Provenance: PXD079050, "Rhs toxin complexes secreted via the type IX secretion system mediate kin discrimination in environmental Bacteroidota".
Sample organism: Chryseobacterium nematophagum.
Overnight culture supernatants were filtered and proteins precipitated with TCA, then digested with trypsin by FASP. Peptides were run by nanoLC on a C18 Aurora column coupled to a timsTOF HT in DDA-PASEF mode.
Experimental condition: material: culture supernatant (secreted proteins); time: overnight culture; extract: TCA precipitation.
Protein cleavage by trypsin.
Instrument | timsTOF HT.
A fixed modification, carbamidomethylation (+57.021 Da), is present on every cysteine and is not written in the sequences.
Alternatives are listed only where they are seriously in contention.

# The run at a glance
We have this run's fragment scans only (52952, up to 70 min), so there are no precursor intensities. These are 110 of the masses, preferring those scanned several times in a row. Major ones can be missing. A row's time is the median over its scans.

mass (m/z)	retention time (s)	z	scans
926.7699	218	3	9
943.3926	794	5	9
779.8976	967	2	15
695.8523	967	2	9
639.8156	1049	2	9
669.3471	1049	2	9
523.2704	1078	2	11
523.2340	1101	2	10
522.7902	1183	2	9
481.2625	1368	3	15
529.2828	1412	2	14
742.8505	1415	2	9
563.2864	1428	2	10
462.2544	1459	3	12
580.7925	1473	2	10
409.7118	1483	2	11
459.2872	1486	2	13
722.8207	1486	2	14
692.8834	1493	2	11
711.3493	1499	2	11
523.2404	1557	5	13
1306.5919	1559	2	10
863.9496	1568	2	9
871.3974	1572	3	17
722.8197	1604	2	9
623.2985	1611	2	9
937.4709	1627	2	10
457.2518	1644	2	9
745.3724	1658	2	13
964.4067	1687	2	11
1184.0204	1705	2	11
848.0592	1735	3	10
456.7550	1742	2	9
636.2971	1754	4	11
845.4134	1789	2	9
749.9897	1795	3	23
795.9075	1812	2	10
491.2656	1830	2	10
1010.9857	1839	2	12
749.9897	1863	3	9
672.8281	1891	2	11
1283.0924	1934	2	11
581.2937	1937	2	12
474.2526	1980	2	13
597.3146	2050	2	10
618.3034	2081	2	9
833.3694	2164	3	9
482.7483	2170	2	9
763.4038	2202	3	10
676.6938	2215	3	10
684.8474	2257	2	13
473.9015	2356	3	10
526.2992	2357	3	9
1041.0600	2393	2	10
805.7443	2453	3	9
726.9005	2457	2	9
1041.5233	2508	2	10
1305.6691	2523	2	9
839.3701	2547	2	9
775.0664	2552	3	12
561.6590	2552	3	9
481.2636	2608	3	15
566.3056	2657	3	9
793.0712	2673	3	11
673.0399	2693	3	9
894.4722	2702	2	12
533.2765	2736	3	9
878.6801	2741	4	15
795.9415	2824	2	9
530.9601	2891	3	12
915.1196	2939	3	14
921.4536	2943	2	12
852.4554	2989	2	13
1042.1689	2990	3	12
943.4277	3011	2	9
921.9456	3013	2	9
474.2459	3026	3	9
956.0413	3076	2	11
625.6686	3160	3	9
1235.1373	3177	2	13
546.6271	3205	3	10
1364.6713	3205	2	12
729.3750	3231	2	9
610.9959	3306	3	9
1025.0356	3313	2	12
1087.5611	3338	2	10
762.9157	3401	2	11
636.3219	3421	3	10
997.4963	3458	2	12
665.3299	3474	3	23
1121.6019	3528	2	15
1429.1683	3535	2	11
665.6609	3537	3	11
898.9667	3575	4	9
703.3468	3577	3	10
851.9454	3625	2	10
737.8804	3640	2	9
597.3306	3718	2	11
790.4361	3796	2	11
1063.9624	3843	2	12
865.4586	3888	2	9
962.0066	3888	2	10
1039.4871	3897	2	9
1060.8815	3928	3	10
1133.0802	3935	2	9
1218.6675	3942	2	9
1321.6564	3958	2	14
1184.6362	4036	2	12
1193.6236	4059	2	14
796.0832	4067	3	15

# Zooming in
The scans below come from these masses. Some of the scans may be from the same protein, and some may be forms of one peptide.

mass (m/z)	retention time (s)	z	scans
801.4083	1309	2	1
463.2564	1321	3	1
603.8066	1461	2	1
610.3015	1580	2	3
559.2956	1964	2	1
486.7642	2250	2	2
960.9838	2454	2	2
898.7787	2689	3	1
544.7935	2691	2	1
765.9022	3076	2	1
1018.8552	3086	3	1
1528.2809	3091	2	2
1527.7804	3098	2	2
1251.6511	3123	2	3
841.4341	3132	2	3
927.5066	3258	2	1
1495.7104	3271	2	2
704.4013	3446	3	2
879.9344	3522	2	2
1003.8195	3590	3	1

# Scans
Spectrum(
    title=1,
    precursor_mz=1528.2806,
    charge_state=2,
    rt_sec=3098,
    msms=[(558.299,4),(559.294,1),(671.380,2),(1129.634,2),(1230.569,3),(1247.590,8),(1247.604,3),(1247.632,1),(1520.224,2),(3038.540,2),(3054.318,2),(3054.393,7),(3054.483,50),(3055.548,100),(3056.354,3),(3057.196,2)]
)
Labelled peaks: 558.30: y5 | 671.38: y6 +L | 1129.63: y10 | 1247.60: b12 | 1230.57: b12-NH3
Candidate peptides:
1. ASYGTQGNQNLIPPAQGNNPIFTLPNATR via the M+1 peak: uncertain, 55%
Protein: SusC/RagA family TonB-linked outer membrane protein (D1632_03595, A0A3M7LG26), if the peptide is right

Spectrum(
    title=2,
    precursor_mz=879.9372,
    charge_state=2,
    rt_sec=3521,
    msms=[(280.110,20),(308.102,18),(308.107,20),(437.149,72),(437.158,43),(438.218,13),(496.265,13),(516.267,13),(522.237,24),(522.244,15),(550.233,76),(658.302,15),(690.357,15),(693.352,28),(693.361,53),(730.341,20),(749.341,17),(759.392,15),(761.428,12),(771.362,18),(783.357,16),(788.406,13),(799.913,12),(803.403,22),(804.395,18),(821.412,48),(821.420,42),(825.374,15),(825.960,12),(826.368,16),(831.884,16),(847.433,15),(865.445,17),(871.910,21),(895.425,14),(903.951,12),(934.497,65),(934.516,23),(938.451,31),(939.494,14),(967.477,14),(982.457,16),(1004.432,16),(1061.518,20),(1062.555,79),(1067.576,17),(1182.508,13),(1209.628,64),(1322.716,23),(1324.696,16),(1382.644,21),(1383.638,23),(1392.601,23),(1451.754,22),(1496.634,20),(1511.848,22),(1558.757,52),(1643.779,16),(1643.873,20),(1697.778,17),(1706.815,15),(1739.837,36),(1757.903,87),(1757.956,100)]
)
Labelled peaks: 693.35: y6 | 821.41: y7 +Q | 934.50: y8 +I | 1062.56: y9 +Q | 1209.63: y10 +F | 1322.72: y11 +I | 1451.75: y12 +E | 799.91: y13++ +F | 308.11: b2 +CF | 437.15: b3 +E | 550.23: b4 +I | 825.37: b6 +FQ | 938.45: b7 +I | 803.40: y7-H2O | 804.40: y7-NH3 | 280.11: a2 | 522.24: a4
Candidate peptides:
1. CFEIFQIQGDNFLK: secure, 99%
Protein: Lipoprotein (D1632_12640, A0A3M7L912)

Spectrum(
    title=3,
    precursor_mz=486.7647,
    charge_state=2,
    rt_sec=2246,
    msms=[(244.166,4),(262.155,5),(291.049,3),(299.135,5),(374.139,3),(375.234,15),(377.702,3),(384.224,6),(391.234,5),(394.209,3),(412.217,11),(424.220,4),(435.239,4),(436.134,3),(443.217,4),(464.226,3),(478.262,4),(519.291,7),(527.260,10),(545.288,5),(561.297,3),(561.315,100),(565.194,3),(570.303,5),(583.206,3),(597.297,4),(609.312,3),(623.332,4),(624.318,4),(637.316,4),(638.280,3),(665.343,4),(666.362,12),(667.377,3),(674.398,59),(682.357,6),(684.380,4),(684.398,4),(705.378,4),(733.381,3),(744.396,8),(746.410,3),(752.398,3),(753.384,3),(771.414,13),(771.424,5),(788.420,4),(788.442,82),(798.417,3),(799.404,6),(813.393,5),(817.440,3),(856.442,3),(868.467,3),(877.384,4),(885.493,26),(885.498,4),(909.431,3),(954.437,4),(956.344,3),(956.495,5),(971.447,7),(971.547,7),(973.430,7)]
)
Labelled peaks: 262.16: y2 +SR | 375.23: y3 +L | 561.32: y4 +W | 674.40: y5 +L | 788.44: y6 +N | 885.49: y7 +P | 299.14: b3 +SPN | 412.22: b4 +L | 798.42: b7 +WLS | 771.41: y6-NH3 | 868.47: y7-NH3 | 394.21: b4-H2O | 384.22: a4
Candidate peptides:
1. SPNLWLSR: secure, 99%
Protein: SusC/RagA family TonB-linked outer membrane protein (D1632_03595, A0A3M7LG26)

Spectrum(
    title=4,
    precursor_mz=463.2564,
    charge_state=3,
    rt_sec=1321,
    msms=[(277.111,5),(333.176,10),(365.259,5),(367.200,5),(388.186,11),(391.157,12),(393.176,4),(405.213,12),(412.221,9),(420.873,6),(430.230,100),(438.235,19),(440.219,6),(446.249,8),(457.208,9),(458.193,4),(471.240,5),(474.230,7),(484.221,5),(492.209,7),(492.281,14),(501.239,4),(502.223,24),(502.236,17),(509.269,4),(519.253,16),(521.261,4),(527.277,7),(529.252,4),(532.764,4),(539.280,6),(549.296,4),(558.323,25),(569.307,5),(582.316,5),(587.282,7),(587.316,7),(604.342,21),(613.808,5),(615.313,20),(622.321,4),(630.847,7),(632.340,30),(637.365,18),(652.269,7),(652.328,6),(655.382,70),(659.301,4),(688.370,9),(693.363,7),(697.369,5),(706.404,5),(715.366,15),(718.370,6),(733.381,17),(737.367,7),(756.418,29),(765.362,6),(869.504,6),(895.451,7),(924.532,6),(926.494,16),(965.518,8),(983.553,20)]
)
Labelled peaks: 333.18: y3 +DAK | 430.23: y4 +P | 558.32: y5 +K | 655.38: y6 +P | 756.42: y7 +T | 869.50: y8 +I | 983.55: y9 +N | 492.28: y9++ | 405.21: b3 +KFE | 519.25: b4 +N | 632.34: b5 +I | 733.38: b6 +T | 367.20: b6++ | 412.22: y4-H2O | 637.37: y6-H2O | 388.19: b3-NH3 | 501.24: b4-H2O | 502.24: b4-NH3 | 615.31: b5-NH3 | 715.37: b6-H2O | 604.34: a5 | 438.24: int PKPD | 509.27: int PKPDA
Candidate peptides:
1. KFENITPKPDAK: secure, 99%
Protein: DUF4254 domain-containing protein (D1631_00950, A0A3M7TEH5)

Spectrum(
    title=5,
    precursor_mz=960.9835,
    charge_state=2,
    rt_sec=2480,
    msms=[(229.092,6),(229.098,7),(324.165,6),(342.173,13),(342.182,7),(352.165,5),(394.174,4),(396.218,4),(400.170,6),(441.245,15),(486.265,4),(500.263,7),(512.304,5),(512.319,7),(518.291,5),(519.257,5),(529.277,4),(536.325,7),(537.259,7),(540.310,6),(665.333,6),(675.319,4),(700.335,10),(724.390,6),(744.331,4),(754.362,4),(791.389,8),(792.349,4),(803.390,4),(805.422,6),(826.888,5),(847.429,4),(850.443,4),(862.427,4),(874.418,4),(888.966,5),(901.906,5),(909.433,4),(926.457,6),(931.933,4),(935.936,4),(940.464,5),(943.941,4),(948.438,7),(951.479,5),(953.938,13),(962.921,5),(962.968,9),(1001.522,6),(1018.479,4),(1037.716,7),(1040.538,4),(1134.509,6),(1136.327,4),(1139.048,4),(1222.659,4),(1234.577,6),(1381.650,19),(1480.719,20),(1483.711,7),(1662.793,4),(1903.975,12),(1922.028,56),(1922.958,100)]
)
Labelled peaks: 537.26: y4 | 700.34: y5 +Y | 1234.58: y9 | 1381.65: y10 +F | 1480.72: y11 +V | 229.09: b2 +NN | 342.17: b3 +L | 441.25: b4 +V | 540.31: b5 +V | 850.44: b7 +FY | 519.26: y4-H2O | 324.17: b3-H2O | 512.32: a5
Candidate peptides:
1. NNLVVFYNKEYFENK: secure, 99%
Protein: Lipoprotein (D1632_12640, A0A3M7L912)

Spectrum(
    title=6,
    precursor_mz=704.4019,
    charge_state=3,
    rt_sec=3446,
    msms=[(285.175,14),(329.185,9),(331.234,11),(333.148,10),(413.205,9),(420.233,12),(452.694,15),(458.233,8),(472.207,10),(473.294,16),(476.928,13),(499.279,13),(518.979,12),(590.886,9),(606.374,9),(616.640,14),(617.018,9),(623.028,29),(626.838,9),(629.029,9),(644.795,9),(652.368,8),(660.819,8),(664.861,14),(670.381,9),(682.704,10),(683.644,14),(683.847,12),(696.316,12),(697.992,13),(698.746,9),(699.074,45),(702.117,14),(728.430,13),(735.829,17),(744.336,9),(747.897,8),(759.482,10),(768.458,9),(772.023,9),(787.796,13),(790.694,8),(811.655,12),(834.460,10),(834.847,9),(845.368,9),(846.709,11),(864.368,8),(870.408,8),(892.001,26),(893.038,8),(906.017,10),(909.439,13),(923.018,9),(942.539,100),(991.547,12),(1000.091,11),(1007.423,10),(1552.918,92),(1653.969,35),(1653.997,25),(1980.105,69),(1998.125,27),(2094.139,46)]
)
Labelled peaks: 331.23: y3 +ALK | 728.43: y13++ | 1552.92: y14 +P | 1653.97: y15 +T | 892.00: y16++ +E | 942.54: y17++ +T | 1998.13: y18 +N | 329.19: b3 +INT | 458.23: b4 +E | 590.89: y11-H2O++ | 768.46: y14-NH3++ | 1980.11: y18-H2O
Candidate peptides:
1. INTETPAWAVDRLSILALK: probable, 90%
Protein: DUF4254 domain-containing protein (D1631_00950, A0A3M7TEH5)

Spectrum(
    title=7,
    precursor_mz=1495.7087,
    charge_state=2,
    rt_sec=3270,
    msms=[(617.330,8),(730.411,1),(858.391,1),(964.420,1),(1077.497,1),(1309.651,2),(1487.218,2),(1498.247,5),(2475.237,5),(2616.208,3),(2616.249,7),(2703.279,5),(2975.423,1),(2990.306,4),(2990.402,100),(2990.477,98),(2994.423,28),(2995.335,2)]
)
Labelled peaks: 617.33: y7 | 730.41: y8 +L | 2616.25: y26 | 2703.28: y27 +S | 964.42: b10 | 1077.50: b11 +I | 2990.40: prec
Candidate peptides:
1. TWSPGSGAGYIGFNDQNPTFYLPSASAGK: uncertain, 60%
Protein: SusC/RagA family TonB-linked outer membrane protein (D1632_03595, A0A3M7LG26), if the peptide is right

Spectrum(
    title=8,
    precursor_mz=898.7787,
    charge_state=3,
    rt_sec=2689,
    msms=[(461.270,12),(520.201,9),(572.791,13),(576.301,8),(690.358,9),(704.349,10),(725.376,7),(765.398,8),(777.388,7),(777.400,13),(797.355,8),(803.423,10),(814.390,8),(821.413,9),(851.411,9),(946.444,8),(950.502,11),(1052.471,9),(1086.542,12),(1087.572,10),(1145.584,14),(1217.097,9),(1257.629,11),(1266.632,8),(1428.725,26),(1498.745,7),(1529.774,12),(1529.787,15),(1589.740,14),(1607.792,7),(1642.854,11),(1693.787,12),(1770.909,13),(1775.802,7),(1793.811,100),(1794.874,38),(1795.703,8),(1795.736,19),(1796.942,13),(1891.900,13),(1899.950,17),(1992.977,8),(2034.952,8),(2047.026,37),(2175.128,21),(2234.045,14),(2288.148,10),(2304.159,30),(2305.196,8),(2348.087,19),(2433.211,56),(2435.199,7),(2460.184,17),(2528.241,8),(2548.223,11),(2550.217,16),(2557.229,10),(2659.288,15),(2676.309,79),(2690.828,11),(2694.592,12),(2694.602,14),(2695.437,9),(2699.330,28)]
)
Labelled peaks: 461.27: y4 | 576.30: y5 +D | 704.35: y6 +Q | 803.42: y7 +V | 950.50: y8 +F | 1087.57: y9 +H | 572.79: y10++ +G | 1428.73: y13 +GLN | 1529.77: y14 +T | 765.40: y14++ | 1642.85: y15 +L | 1770.91: y16 +Q | 1899.95: y17 +E | 2047.03: y18 +F | 2175.13: y19 +K | 2304.16: y20 +E | 2433.21: y21 +E | 1217.10: y21++ | 520.20: b4 | 1052.47: b8 | 1607.79: b14 | 1891.90: b16 +HF | 946.44: b16++ | 2234.05: b19 +VQD | 2348.09: b20 +N | 2548.22: b22 +IS | 1589.74: b14-H2O
Candidate peptides:
1. FNEEKFEQLTGLNGHFVQDNISK: secure, 99%
Protein: dTDP-4-dehydrorhamnose 3,5-epimerase (rfbC, A0A3M7LCZ4)

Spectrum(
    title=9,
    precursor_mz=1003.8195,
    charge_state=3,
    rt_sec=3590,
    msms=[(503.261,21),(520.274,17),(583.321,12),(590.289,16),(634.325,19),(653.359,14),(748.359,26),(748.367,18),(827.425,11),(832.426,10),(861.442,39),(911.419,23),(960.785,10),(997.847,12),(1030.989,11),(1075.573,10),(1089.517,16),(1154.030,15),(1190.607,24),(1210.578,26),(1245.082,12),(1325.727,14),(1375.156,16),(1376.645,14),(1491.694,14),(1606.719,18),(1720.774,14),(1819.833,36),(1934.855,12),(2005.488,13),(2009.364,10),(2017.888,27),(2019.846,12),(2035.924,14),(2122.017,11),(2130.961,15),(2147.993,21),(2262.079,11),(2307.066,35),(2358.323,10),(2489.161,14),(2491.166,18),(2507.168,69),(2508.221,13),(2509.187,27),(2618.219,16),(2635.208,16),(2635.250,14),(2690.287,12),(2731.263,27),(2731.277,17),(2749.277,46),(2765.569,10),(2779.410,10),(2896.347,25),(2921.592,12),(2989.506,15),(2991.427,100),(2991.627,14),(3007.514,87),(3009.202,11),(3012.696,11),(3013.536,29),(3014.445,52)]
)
Labelled peaks: 520.27: y4 | 634.33: y5 +N | 748.36: y6 +N | 861.44: y7 +I | 1075.57: y9 +TL | 1190.61: y10 +D | 1089.52: y18++ | 2307.07: y19 +E | 1154.03: y19++ | 1210.58: y20++ +I | 2507.17: y21 +S | 2635.25: y22 +Q | 2749.28: y23 +N | 1375.16: y23++ | 2896.35: y24 +F | 503.26: b4 | 590.29: b5 +S | 832.43: b7 +IE | 1491.69: b12 | 1606.72: b13 +D | 1720.77: b14 +N | 1819.83: b15 +V | 1934.86: b16 +D | 2035.92: b17 +T | 2262.08: b19 +LI | 2489.16: y21-H2O | 1245.08: y21-H2O++ | 2618.22: y22-NH3 | 2731.26: y23-H2O | 2017.89: b17-H2O | 2130.96: b18-H2O
Candidate peptides:
1. IFNQSIEDYHMLDNVDTLINNPFEK: secure, 99%
Protein: DUF4254 domain-containing protein (D1631_00950, A0A3M7TEH5)

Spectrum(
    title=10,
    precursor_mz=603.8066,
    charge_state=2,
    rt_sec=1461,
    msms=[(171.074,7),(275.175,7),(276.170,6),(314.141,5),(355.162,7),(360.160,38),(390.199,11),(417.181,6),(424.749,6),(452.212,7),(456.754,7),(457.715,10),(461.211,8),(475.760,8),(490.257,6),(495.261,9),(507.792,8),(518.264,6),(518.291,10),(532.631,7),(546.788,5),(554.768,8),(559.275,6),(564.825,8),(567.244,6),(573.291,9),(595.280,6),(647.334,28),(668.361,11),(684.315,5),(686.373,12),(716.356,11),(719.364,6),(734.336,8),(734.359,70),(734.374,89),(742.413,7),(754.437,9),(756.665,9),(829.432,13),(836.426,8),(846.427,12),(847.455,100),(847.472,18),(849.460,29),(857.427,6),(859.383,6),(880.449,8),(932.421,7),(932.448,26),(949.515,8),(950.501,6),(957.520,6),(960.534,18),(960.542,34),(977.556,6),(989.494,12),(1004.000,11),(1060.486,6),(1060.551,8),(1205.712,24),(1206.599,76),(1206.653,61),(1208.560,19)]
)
Labelled peaks: 275.18: y2 +QK | 390.20: y3 +D | 518.29: y4 +K | 647.33: y5 +E | 734.37: y6 +S | 847.46: y7 +L | 960.53: y8 +I | 360.16: b3 +DMI | 932.45: b8 | 1060.49: b9 +Q | 716.36: y6-H2O | 829.43: y7-H2O | 457.72: b8-H2O++ | 1206.60: prec
Candidate peptides:
1. DMILSEKDQK: secure, 99%
Protein: dTDP-4-dehydrorhamnose 3,5-epimerase (rfbC, A0A3M7LCZ4)

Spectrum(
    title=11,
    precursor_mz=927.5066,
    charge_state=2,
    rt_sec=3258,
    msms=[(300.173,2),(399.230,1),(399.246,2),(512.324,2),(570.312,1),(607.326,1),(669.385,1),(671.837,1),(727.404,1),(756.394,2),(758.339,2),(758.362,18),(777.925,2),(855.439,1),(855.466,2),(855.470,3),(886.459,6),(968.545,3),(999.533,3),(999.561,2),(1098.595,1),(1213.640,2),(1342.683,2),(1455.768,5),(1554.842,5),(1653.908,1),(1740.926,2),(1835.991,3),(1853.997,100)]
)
Labelled peaks: 758.36: y7 | 886.46: y8 +K | 999.53: y9 +L | 1098.60: y10 +V | 1213.64: y11 +D | 607.33: y11++ | 1342.68: y12 +E | 671.84: y12++ | 1455.77: y13 +L | 1554.84: y14 +V | 777.93: y14++ | 1740.93: y15 +W | 300.17: b2 +IW | 399.25: b3 +V | 512.32: b4 +L | 756.39: b6 +ED | 855.47: b7 +V | 968.55: b8 +L | 1854.00: prec
Candidate peptides:
1. IWVLEDVLKPGNMPSR: secure, 99%
Protein: SusC/RagA family TonB-linked outer membrane protein (D1632_03595, A0A3M7LG26)

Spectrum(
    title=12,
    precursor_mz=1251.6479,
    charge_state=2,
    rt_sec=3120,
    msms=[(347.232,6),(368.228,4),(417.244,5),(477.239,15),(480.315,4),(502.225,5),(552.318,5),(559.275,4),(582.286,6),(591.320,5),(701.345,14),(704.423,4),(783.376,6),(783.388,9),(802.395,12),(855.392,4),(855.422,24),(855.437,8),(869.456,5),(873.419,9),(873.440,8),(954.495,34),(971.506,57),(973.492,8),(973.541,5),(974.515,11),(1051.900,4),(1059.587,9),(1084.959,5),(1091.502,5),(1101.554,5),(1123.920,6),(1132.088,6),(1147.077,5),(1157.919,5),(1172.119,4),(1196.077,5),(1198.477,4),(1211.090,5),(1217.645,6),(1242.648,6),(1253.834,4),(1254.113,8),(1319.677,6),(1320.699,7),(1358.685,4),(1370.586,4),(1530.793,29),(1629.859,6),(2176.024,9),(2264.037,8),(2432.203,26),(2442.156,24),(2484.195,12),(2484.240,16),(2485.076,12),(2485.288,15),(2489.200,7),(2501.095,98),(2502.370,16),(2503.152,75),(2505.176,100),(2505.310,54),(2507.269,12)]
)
Labelled peaks: 477.24: y4 | 1059.59: y10 | 1319.68: y12 +PY | 1530.79: y14 +PN | 1629.86: y15 +V | 701.35: b8 | 802.40: b9 +T | 873.44: b10 +A | 582.29: b7-H2O | 855.42: b10-H2O | 954.50: b11-H2O | 1242.65: prec-H2O++
Candidate peptides:
1. AVAAQ(+0.98)SATTAVPNPYGGLEILSNTR: probable, 85%
Protein: SusC/RagA family TonB-linked outer membrane protein (D1632_03595, A0A3M7LG26)

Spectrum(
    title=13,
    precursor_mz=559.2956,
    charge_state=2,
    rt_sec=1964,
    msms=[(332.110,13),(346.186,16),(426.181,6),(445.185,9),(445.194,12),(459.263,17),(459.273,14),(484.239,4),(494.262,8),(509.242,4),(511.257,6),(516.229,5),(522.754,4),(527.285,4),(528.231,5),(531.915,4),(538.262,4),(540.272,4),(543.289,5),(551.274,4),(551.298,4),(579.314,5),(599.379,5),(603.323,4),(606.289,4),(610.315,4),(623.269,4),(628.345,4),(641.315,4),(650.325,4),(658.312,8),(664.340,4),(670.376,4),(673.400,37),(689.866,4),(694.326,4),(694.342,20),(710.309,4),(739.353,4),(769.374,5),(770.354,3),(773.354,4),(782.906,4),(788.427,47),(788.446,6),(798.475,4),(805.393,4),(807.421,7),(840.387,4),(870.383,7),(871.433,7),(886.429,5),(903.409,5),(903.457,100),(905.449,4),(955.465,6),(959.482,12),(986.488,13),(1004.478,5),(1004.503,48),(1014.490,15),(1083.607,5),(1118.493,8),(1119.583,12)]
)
Labelled peaks: 346.19: y3 +GNR | 673.40: y6 +LTL | 788.43: y7 +D | 903.46: y8 +D | 1004.50: y9 +T | 445.19: b4 | 543.29: y5-NH3 | 886.43: y8-NH3 | 986.49: y9-H2O | 540.27: b5-H2O | 641.32: b6-H2O | 332.11: int TDD
Candidate peptides:
1. LTDDLTLGNR: secure, 99%
Protein: SusC/RagA family TonB-linked outer membrane protein (D1632_03595, A0A3M7LG26)

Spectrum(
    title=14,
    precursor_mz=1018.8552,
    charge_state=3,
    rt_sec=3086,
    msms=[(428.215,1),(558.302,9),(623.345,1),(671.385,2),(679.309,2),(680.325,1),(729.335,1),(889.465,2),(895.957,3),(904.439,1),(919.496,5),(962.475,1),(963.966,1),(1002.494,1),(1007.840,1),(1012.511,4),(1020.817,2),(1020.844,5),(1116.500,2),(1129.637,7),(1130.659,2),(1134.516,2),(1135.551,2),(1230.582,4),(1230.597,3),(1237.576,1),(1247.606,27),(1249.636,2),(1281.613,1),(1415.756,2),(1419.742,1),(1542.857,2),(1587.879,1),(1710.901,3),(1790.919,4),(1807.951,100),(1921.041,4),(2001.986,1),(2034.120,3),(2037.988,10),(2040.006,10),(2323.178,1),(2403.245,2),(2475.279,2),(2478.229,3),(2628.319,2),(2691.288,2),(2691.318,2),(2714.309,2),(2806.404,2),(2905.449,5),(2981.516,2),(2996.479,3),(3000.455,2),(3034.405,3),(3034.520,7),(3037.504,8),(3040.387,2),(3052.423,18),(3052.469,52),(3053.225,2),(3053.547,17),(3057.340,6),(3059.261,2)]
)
Labelled peaks: 558.30: y5 | 671.39: y6 +L | 919.50: y8 +FT | 1129.64: y10 +PI | 1710.90: y16 | 1807.95: y17 +P | 1921.04: y18 +I | 2034.12: y19 +L | 1134.52: b11 | 1247.61: b12 +I | 1790.92: y17-NH3 | 895.96: y17-NH3++ | 1116.50: b11-H2O | 1230.58: b12-NH3 | 2691.32: b26-NH3
Candidate peptides:
1. ASYGTQGNQNLIPPAQGNNPIFTLPNATR: probable, 90%
Protein: SusC/RagA family TonB-linked outer membrane protein (D1632_03595, A0A3M7LG26)

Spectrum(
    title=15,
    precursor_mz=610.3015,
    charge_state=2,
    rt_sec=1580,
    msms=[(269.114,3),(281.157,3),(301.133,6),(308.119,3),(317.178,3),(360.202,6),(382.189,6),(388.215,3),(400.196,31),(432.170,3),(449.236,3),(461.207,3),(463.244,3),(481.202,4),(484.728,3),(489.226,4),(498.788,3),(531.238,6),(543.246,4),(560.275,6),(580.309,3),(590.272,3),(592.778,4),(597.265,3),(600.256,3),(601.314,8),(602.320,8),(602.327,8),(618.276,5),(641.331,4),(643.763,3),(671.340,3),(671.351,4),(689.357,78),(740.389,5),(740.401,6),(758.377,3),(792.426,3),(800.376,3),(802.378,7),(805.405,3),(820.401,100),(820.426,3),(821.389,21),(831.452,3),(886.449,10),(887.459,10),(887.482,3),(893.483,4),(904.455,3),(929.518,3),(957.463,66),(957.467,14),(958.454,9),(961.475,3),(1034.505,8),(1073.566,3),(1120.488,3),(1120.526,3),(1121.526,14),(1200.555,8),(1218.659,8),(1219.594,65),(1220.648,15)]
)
Labelled peaks: 360.20: y3 +ANR | 602.33: y5 +LE | 689.36: y6 +S | 820.40: y7 +M | 957.46: y8 +H | 1120.53: y9 +Y | 400.20: b3 +VYH | 531.24: b4 +M | 618.28: b5 +S | 671.35: y6-H2O | 802.38: y7-H2O | 382.19: b3-H2O | 600.26: b5-H2O | 1219.59: prec | 432.17: int YHM | 461.21: int MSLE
Candidate peptides:
1. VYHMSLEANR: secure, 99%
Protein: DUF4254 domain-containing protein (D1631_00950, A0A3M7TEH5)

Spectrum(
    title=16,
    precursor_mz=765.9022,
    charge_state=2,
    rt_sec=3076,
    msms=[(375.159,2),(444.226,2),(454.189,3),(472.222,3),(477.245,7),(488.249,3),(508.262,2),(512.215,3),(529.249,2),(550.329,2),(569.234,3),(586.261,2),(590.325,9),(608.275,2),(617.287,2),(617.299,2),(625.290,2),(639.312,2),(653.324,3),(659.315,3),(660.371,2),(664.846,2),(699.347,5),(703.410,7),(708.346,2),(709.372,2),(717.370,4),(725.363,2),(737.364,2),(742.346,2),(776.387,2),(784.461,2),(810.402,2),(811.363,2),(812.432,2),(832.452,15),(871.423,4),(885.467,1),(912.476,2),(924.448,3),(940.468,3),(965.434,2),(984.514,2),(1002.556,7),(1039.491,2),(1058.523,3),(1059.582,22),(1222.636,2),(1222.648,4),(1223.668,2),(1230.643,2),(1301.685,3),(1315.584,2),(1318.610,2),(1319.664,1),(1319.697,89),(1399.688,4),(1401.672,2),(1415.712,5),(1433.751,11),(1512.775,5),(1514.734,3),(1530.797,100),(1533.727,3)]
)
Relative to scan 12, the neutral mass is about 971.49 Da lighter. The peaks in common include that scan's y4, y10 and y12.
Labelled peaks: 477.25: y4 | 590.33: y5 +L | 703.41: y6 +I | 832.45: y7 +E | 1002.56: y9 +GL | 1059.58: y10 +G | 1222.65: y11 +Y | 1319.70: y12 +P | 1433.75: y13 +N | 717.37: y13++ | 472.22: b4 | 529.25: b5 +G | 586.26: b6 +G | 699.35: b7 +L | 1301.69: y12-H2O | 1415.71: y13-H2O | 512.22: b5-NH3 | 569.23: b6-NH3 | 811.36: b8-NH3 | 924.45: b9-NH3 | 444.23: a4 | 1530.80: prec | 488.25: int PYGGL | 617.30: int PYGGLE
Candidate peptides:
1. PNPYGGLEILSNTR: secure, 99%
Protein: SusC/RagA family TonB-linked outer membrane protein (D1632_03595, A0A3M7LG26)

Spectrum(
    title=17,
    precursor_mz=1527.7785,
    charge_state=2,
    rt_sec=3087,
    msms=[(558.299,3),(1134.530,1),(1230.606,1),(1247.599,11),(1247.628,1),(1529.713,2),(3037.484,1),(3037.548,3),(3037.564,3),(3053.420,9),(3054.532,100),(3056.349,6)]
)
Same neutral mass as scan 14, in a different charge state and at about the same time. The peaks in common include that scan's b11, b12 and y5.
Labelled peaks: 558.30: y5 | 1134.53: b11 | 1247.60: b12 +I | 3054.53: prec
Candidate peptides:
1. ASYGTQGNQNLIPPAQGNNPIFTLPNATR: uncertain, 60%
Protein: SusC/RagA family TonB-linked outer membrane protein (D1632_03595, A0A3M7LG26), if the peptide is right

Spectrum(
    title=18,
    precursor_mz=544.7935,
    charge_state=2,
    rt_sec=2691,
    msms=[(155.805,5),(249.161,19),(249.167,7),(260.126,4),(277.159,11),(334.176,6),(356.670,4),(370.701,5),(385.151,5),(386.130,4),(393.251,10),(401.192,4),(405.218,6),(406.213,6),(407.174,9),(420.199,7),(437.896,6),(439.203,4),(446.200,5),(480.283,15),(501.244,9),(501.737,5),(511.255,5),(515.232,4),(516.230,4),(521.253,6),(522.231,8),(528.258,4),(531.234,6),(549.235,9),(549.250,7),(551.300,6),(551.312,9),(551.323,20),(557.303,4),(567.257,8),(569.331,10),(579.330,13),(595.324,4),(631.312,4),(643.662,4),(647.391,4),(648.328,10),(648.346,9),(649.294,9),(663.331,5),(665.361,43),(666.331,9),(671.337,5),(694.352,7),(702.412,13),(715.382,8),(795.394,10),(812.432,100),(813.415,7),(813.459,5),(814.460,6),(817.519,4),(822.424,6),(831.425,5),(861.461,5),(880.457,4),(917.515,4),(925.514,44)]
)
Labelled peaks: 393.25: y3 +FVK | 480.28: y4 +S | 551.32: y5 +A | 665.36: y6 +N | 812.43: y7 +F | 925.51: y8 +L | 277.16: b2 +YL | 648.33: y6-NH3 | 795.39: y7-NH3 | 406.21: b3-H2O | 249.16: a2 | 334.18: int SFV | 405.22: int ASFV
Candidate peptides:
1. YLFNASFVK: secure, 99%
Protein: SusC/RagA family TonB-linked outer membrane protein (D1632_03595, A0A3M7LG26)

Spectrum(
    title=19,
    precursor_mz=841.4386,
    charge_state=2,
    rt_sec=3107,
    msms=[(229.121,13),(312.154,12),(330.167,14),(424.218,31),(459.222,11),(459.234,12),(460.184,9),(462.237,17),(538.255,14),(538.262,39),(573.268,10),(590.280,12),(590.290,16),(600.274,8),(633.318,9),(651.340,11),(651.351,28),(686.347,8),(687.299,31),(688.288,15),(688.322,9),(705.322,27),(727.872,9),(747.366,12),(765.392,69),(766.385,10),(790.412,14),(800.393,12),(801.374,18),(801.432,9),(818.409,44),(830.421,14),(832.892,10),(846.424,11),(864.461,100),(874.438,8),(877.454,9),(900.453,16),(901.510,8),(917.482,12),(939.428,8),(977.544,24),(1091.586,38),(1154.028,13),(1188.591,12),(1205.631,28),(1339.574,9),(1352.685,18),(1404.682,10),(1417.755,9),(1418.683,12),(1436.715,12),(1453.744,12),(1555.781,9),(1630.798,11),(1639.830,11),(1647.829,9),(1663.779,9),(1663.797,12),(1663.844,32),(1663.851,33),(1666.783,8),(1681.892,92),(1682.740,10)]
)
Labelled peaks: 424.22: y3 +YNK | 538.26: y4 +N | 651.35: y5 +L | 765.39: y6 +N | 864.46: y7 +V | 977.54: y8 +I | 1091.59: y9 +N | 1205.63: y10 +N | 1352.69: y11 +F | 1453.74: y12 +T | 229.12: b2 +DL | 330.17: b3 +T | 705.32: b6 +FNN | 818.41: b7 +I | 917.48: b8 +V | 1188.59: y10-NH3 | 1436.72: y12-NH3 | 312.15: b3-H2O | 459.22: b4-H2O | 573.27: b5-H2O | 688.29: b6-NH3 | 800.39: b7-H2O | 801.37: b7-NH3 | 900.45: b8-NH3 | 1404.68: b12-NH3 | 790.41: a7
Candidate peptides:
1. DLTFNNIVNLNYNK: secure, 99%
Protein: SusC/RagA family TonB-linked outer membrane protein (D1632_03595, A0A3M7LG26)

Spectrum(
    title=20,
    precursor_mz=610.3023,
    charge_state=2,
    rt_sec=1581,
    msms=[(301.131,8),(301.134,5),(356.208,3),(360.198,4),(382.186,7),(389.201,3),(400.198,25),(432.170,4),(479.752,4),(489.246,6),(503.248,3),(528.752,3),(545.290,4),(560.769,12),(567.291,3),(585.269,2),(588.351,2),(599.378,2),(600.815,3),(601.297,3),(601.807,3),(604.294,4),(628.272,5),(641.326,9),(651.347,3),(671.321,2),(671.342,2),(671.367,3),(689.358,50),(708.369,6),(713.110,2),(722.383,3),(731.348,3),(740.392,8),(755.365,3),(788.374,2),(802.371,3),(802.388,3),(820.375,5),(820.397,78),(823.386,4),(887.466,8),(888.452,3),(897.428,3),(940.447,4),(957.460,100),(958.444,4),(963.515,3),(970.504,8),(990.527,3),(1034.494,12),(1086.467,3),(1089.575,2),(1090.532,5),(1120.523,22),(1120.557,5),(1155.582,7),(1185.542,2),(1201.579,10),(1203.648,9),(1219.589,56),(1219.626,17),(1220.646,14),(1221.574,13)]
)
The same precursor as scan 15 and at about the same time. Recurring here: that scan's b3, y3, y6, y7, y8 and y9.
Labelled peaks: 360.20: y3 +ANR | 489.25: y4 +E | 689.36: y6 +SL | 820.40: y7 +M | 957.46: y8 +H | 1120.52: y9 +Y | 560.77: y9++ | 400.20: b3 +VYH | 731.35: b6 +MSL | 671.34: y6-H2O | 802.39: y7-H2O | 940.45: y8-NH3 | 382.19: b3-H2O | 601.30: prec-H2O++ | 1219.59: prec | 301.13: int YH | 432.17: int YHM
Candidate peptides:
1. VYHMSLEANR: secure, 99%
Protein: DUF4254 domain-containing protein (D1631_00950, A0A3M7TEH5)

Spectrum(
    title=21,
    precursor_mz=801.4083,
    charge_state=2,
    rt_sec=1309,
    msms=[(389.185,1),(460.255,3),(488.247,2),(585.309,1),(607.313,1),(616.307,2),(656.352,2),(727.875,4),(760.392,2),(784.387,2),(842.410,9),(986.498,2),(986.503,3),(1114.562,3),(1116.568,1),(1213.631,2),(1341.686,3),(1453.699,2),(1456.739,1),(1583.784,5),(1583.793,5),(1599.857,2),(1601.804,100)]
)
Labelled peaks: 1114.56: y8 | 1213.63: y9 +V | 607.31: y9++ | 389.19: b3 +M(+15.99)LQ | 488.25: b4 +V | 1341.69: b10 | 460.26: a4 | 1601.80: prec
Candidate peptides:
1. M(+15.99)LQVRYQKYDNK: favoured, 65%
Protein: Lipoprotein (D1632_12640, A0A3M7L912), if the peptide is right

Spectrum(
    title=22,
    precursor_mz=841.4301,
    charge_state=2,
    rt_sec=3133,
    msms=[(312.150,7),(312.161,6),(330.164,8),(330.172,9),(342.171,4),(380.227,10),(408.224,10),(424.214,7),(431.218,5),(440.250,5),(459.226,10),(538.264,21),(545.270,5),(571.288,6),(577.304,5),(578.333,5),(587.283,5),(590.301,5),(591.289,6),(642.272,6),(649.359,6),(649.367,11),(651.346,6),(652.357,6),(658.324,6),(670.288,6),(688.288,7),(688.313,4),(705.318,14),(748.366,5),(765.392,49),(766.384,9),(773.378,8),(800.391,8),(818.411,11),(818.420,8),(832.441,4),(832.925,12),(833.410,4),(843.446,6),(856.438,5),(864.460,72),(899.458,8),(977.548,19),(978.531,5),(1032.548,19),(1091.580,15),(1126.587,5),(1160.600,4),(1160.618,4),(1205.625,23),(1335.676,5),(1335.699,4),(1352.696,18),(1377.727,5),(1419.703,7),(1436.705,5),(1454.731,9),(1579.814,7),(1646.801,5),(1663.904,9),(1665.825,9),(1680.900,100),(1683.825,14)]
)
Same precursor as scan 19 and at about the same time. Recurring here: scan 19's y4, y5, y6, y7, y8, y9, y10 and y11.
Labelled peaks: 424.21: y3 +YNK | 538.26: y4 +N | 651.35: y5 +L | 765.39: y6 +N | 864.46: y7 +V | 977.55: y8 +I | 1091.58: y9 +N | 1205.63: y10 +N | 1352.70: y11 +F | 330.16: b3 +DLT | 705.32: b6 +FNN | 818.41: b7 +I | 748.37: y6-NH3 | 1335.68: y11-NH3 | 1436.71: y12-NH3 | 312.16: b3-H2O | 459.23: b4-H2O | 688.29: b6-NH3 | 800.39: b7-H2O | 899.46: b8-H2O | 1126.59: b10-H2O | 832.44: prec-H2O++ | 832.93: prec-NH3++
Candidate peptides:
1. DLTFNNIVNLNYNK: secure, 99%
Protein: SusC/RagA family TonB-linked outer membrane protein (D1632_03595, A0A3M7LG26)

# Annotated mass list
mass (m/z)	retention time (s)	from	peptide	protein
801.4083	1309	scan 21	M(+15.99)LQVRYQKYDNK (uncertain)	Lipoprotein (A0A3M7L912), if the peptide is right
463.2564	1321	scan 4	KFENITPKPDAK	DUF4254 domain-containing protein (A0A3M7TEH5)
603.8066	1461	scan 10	DMILSEKDQK	rfbC
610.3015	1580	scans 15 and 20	VYHMSLEANR	DUF4254 domain-containing protein (A0A3M7TEH5)
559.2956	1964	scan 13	LTDDLTLGNR	SusC/RagA family TonB-linked outer membrane protein (A0A3M7LG26)
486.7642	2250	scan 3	SPNLWLSR	SusC/RagA family TonB-linked outer membrane protein (A0A3M7LG26)
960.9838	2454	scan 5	NNLVVFYNKEYFENK	Lipoprotein (A0A3M7L912)
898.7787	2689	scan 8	FNEEKFEQLTGLNGHFVQDNISK	rfbC
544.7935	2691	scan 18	YLFNASFVK	SusC/RagA family TonB-linked outer membrane protein (A0A3M7LG26)
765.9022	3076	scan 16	PNPYGGLEILSNTR	SusC/RagA family TonB-linked outer membrane protein (A0A3M7LG26)
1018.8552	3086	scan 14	ASYGTQGNQNLIPPAQGNNPIFTLPNATR	SusC/RagA family TonB-linked outer membrane protein (A0A3M7LG26)
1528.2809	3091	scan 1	ASYGTQGNQNLIPPAQGNNPIFTLPNATR via the M+1 peak (uncertain)	SusC/RagA family TonB-linked outer membrane protein (A0A3M7LG26), if the peptide is right
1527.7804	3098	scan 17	ASYGTQGNQNLIPPAQGNNPIFTLPNATR (uncertain)	SusC/RagA family TonB-linked outer membrane protein (A0A3M7LG26), if the peptide is right
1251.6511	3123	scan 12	AVAAQ(+0.98)SATTAVPNPYGGLEILSNTR	SusC/RagA family TonB-linked outer membrane protein (A0A3M7LG26)
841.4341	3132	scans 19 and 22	DLTFNNIVNLNYNK	SusC/RagA family TonB-linked outer membrane protein (A0A3M7LG26)
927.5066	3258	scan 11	IWVLEDVLKPGNMPSR	SusC/RagA family TonB-linked outer membrane protein (A0A3M7LG26)
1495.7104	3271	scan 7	TWSPGSGAGYIGFNDQNPTFYLPSASAGK (uncertain)	SusC/RagA family TonB-linked outer membrane protein (A0A3M7LG26), if the peptide is right
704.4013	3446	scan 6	INTETPAWAVDRLSILALK	DUF4254 domain-containing protein (A0A3M7TEH5)
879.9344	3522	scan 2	CFEIFQIQGDNFLK	Lipoprotein (A0A3M7L912)
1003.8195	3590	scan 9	IFNQSIEDYHMLDNVDTLINNPFEK	DUF4254 domain-containing protein (A0A3M7TEH5)

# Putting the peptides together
- Scans 2 and 5: 2 peptides of Lipoprotein (D1632_12640, A0A3M7L912). These scans cover residues 90-104 and 136-149 of its 175 residues. Scan 21 may belong here too.
- Scans 3, 11, 12, 13, 14, 16, 18, 19 and 22: 8 peptides of SusC/RagA family TonB-linked outer membrane protein (D1632_03595, A0A3M7LG26). These scans cover residues 359-374, 390-399, 414-460, 593-621 and 886-894 of its 962 residues. Scans 1, 7 and 17 may belong here too.
- Scans 4, 6, 9, 15 and 20: 4 peptides of DUF4254 domain-containing protein (D1631_00950, A0A3M7TEH5). These scans cover residues 10-34 and 96-136 of its 204 residues.
- Scans 8 and 10: 2 peptides of dTDP-4-dehydrorhamnose 3,5-epimerase (rfbC, A0A3M7LCZ4). These scans cover residues 30-52 and 163-172 of its 181 residues.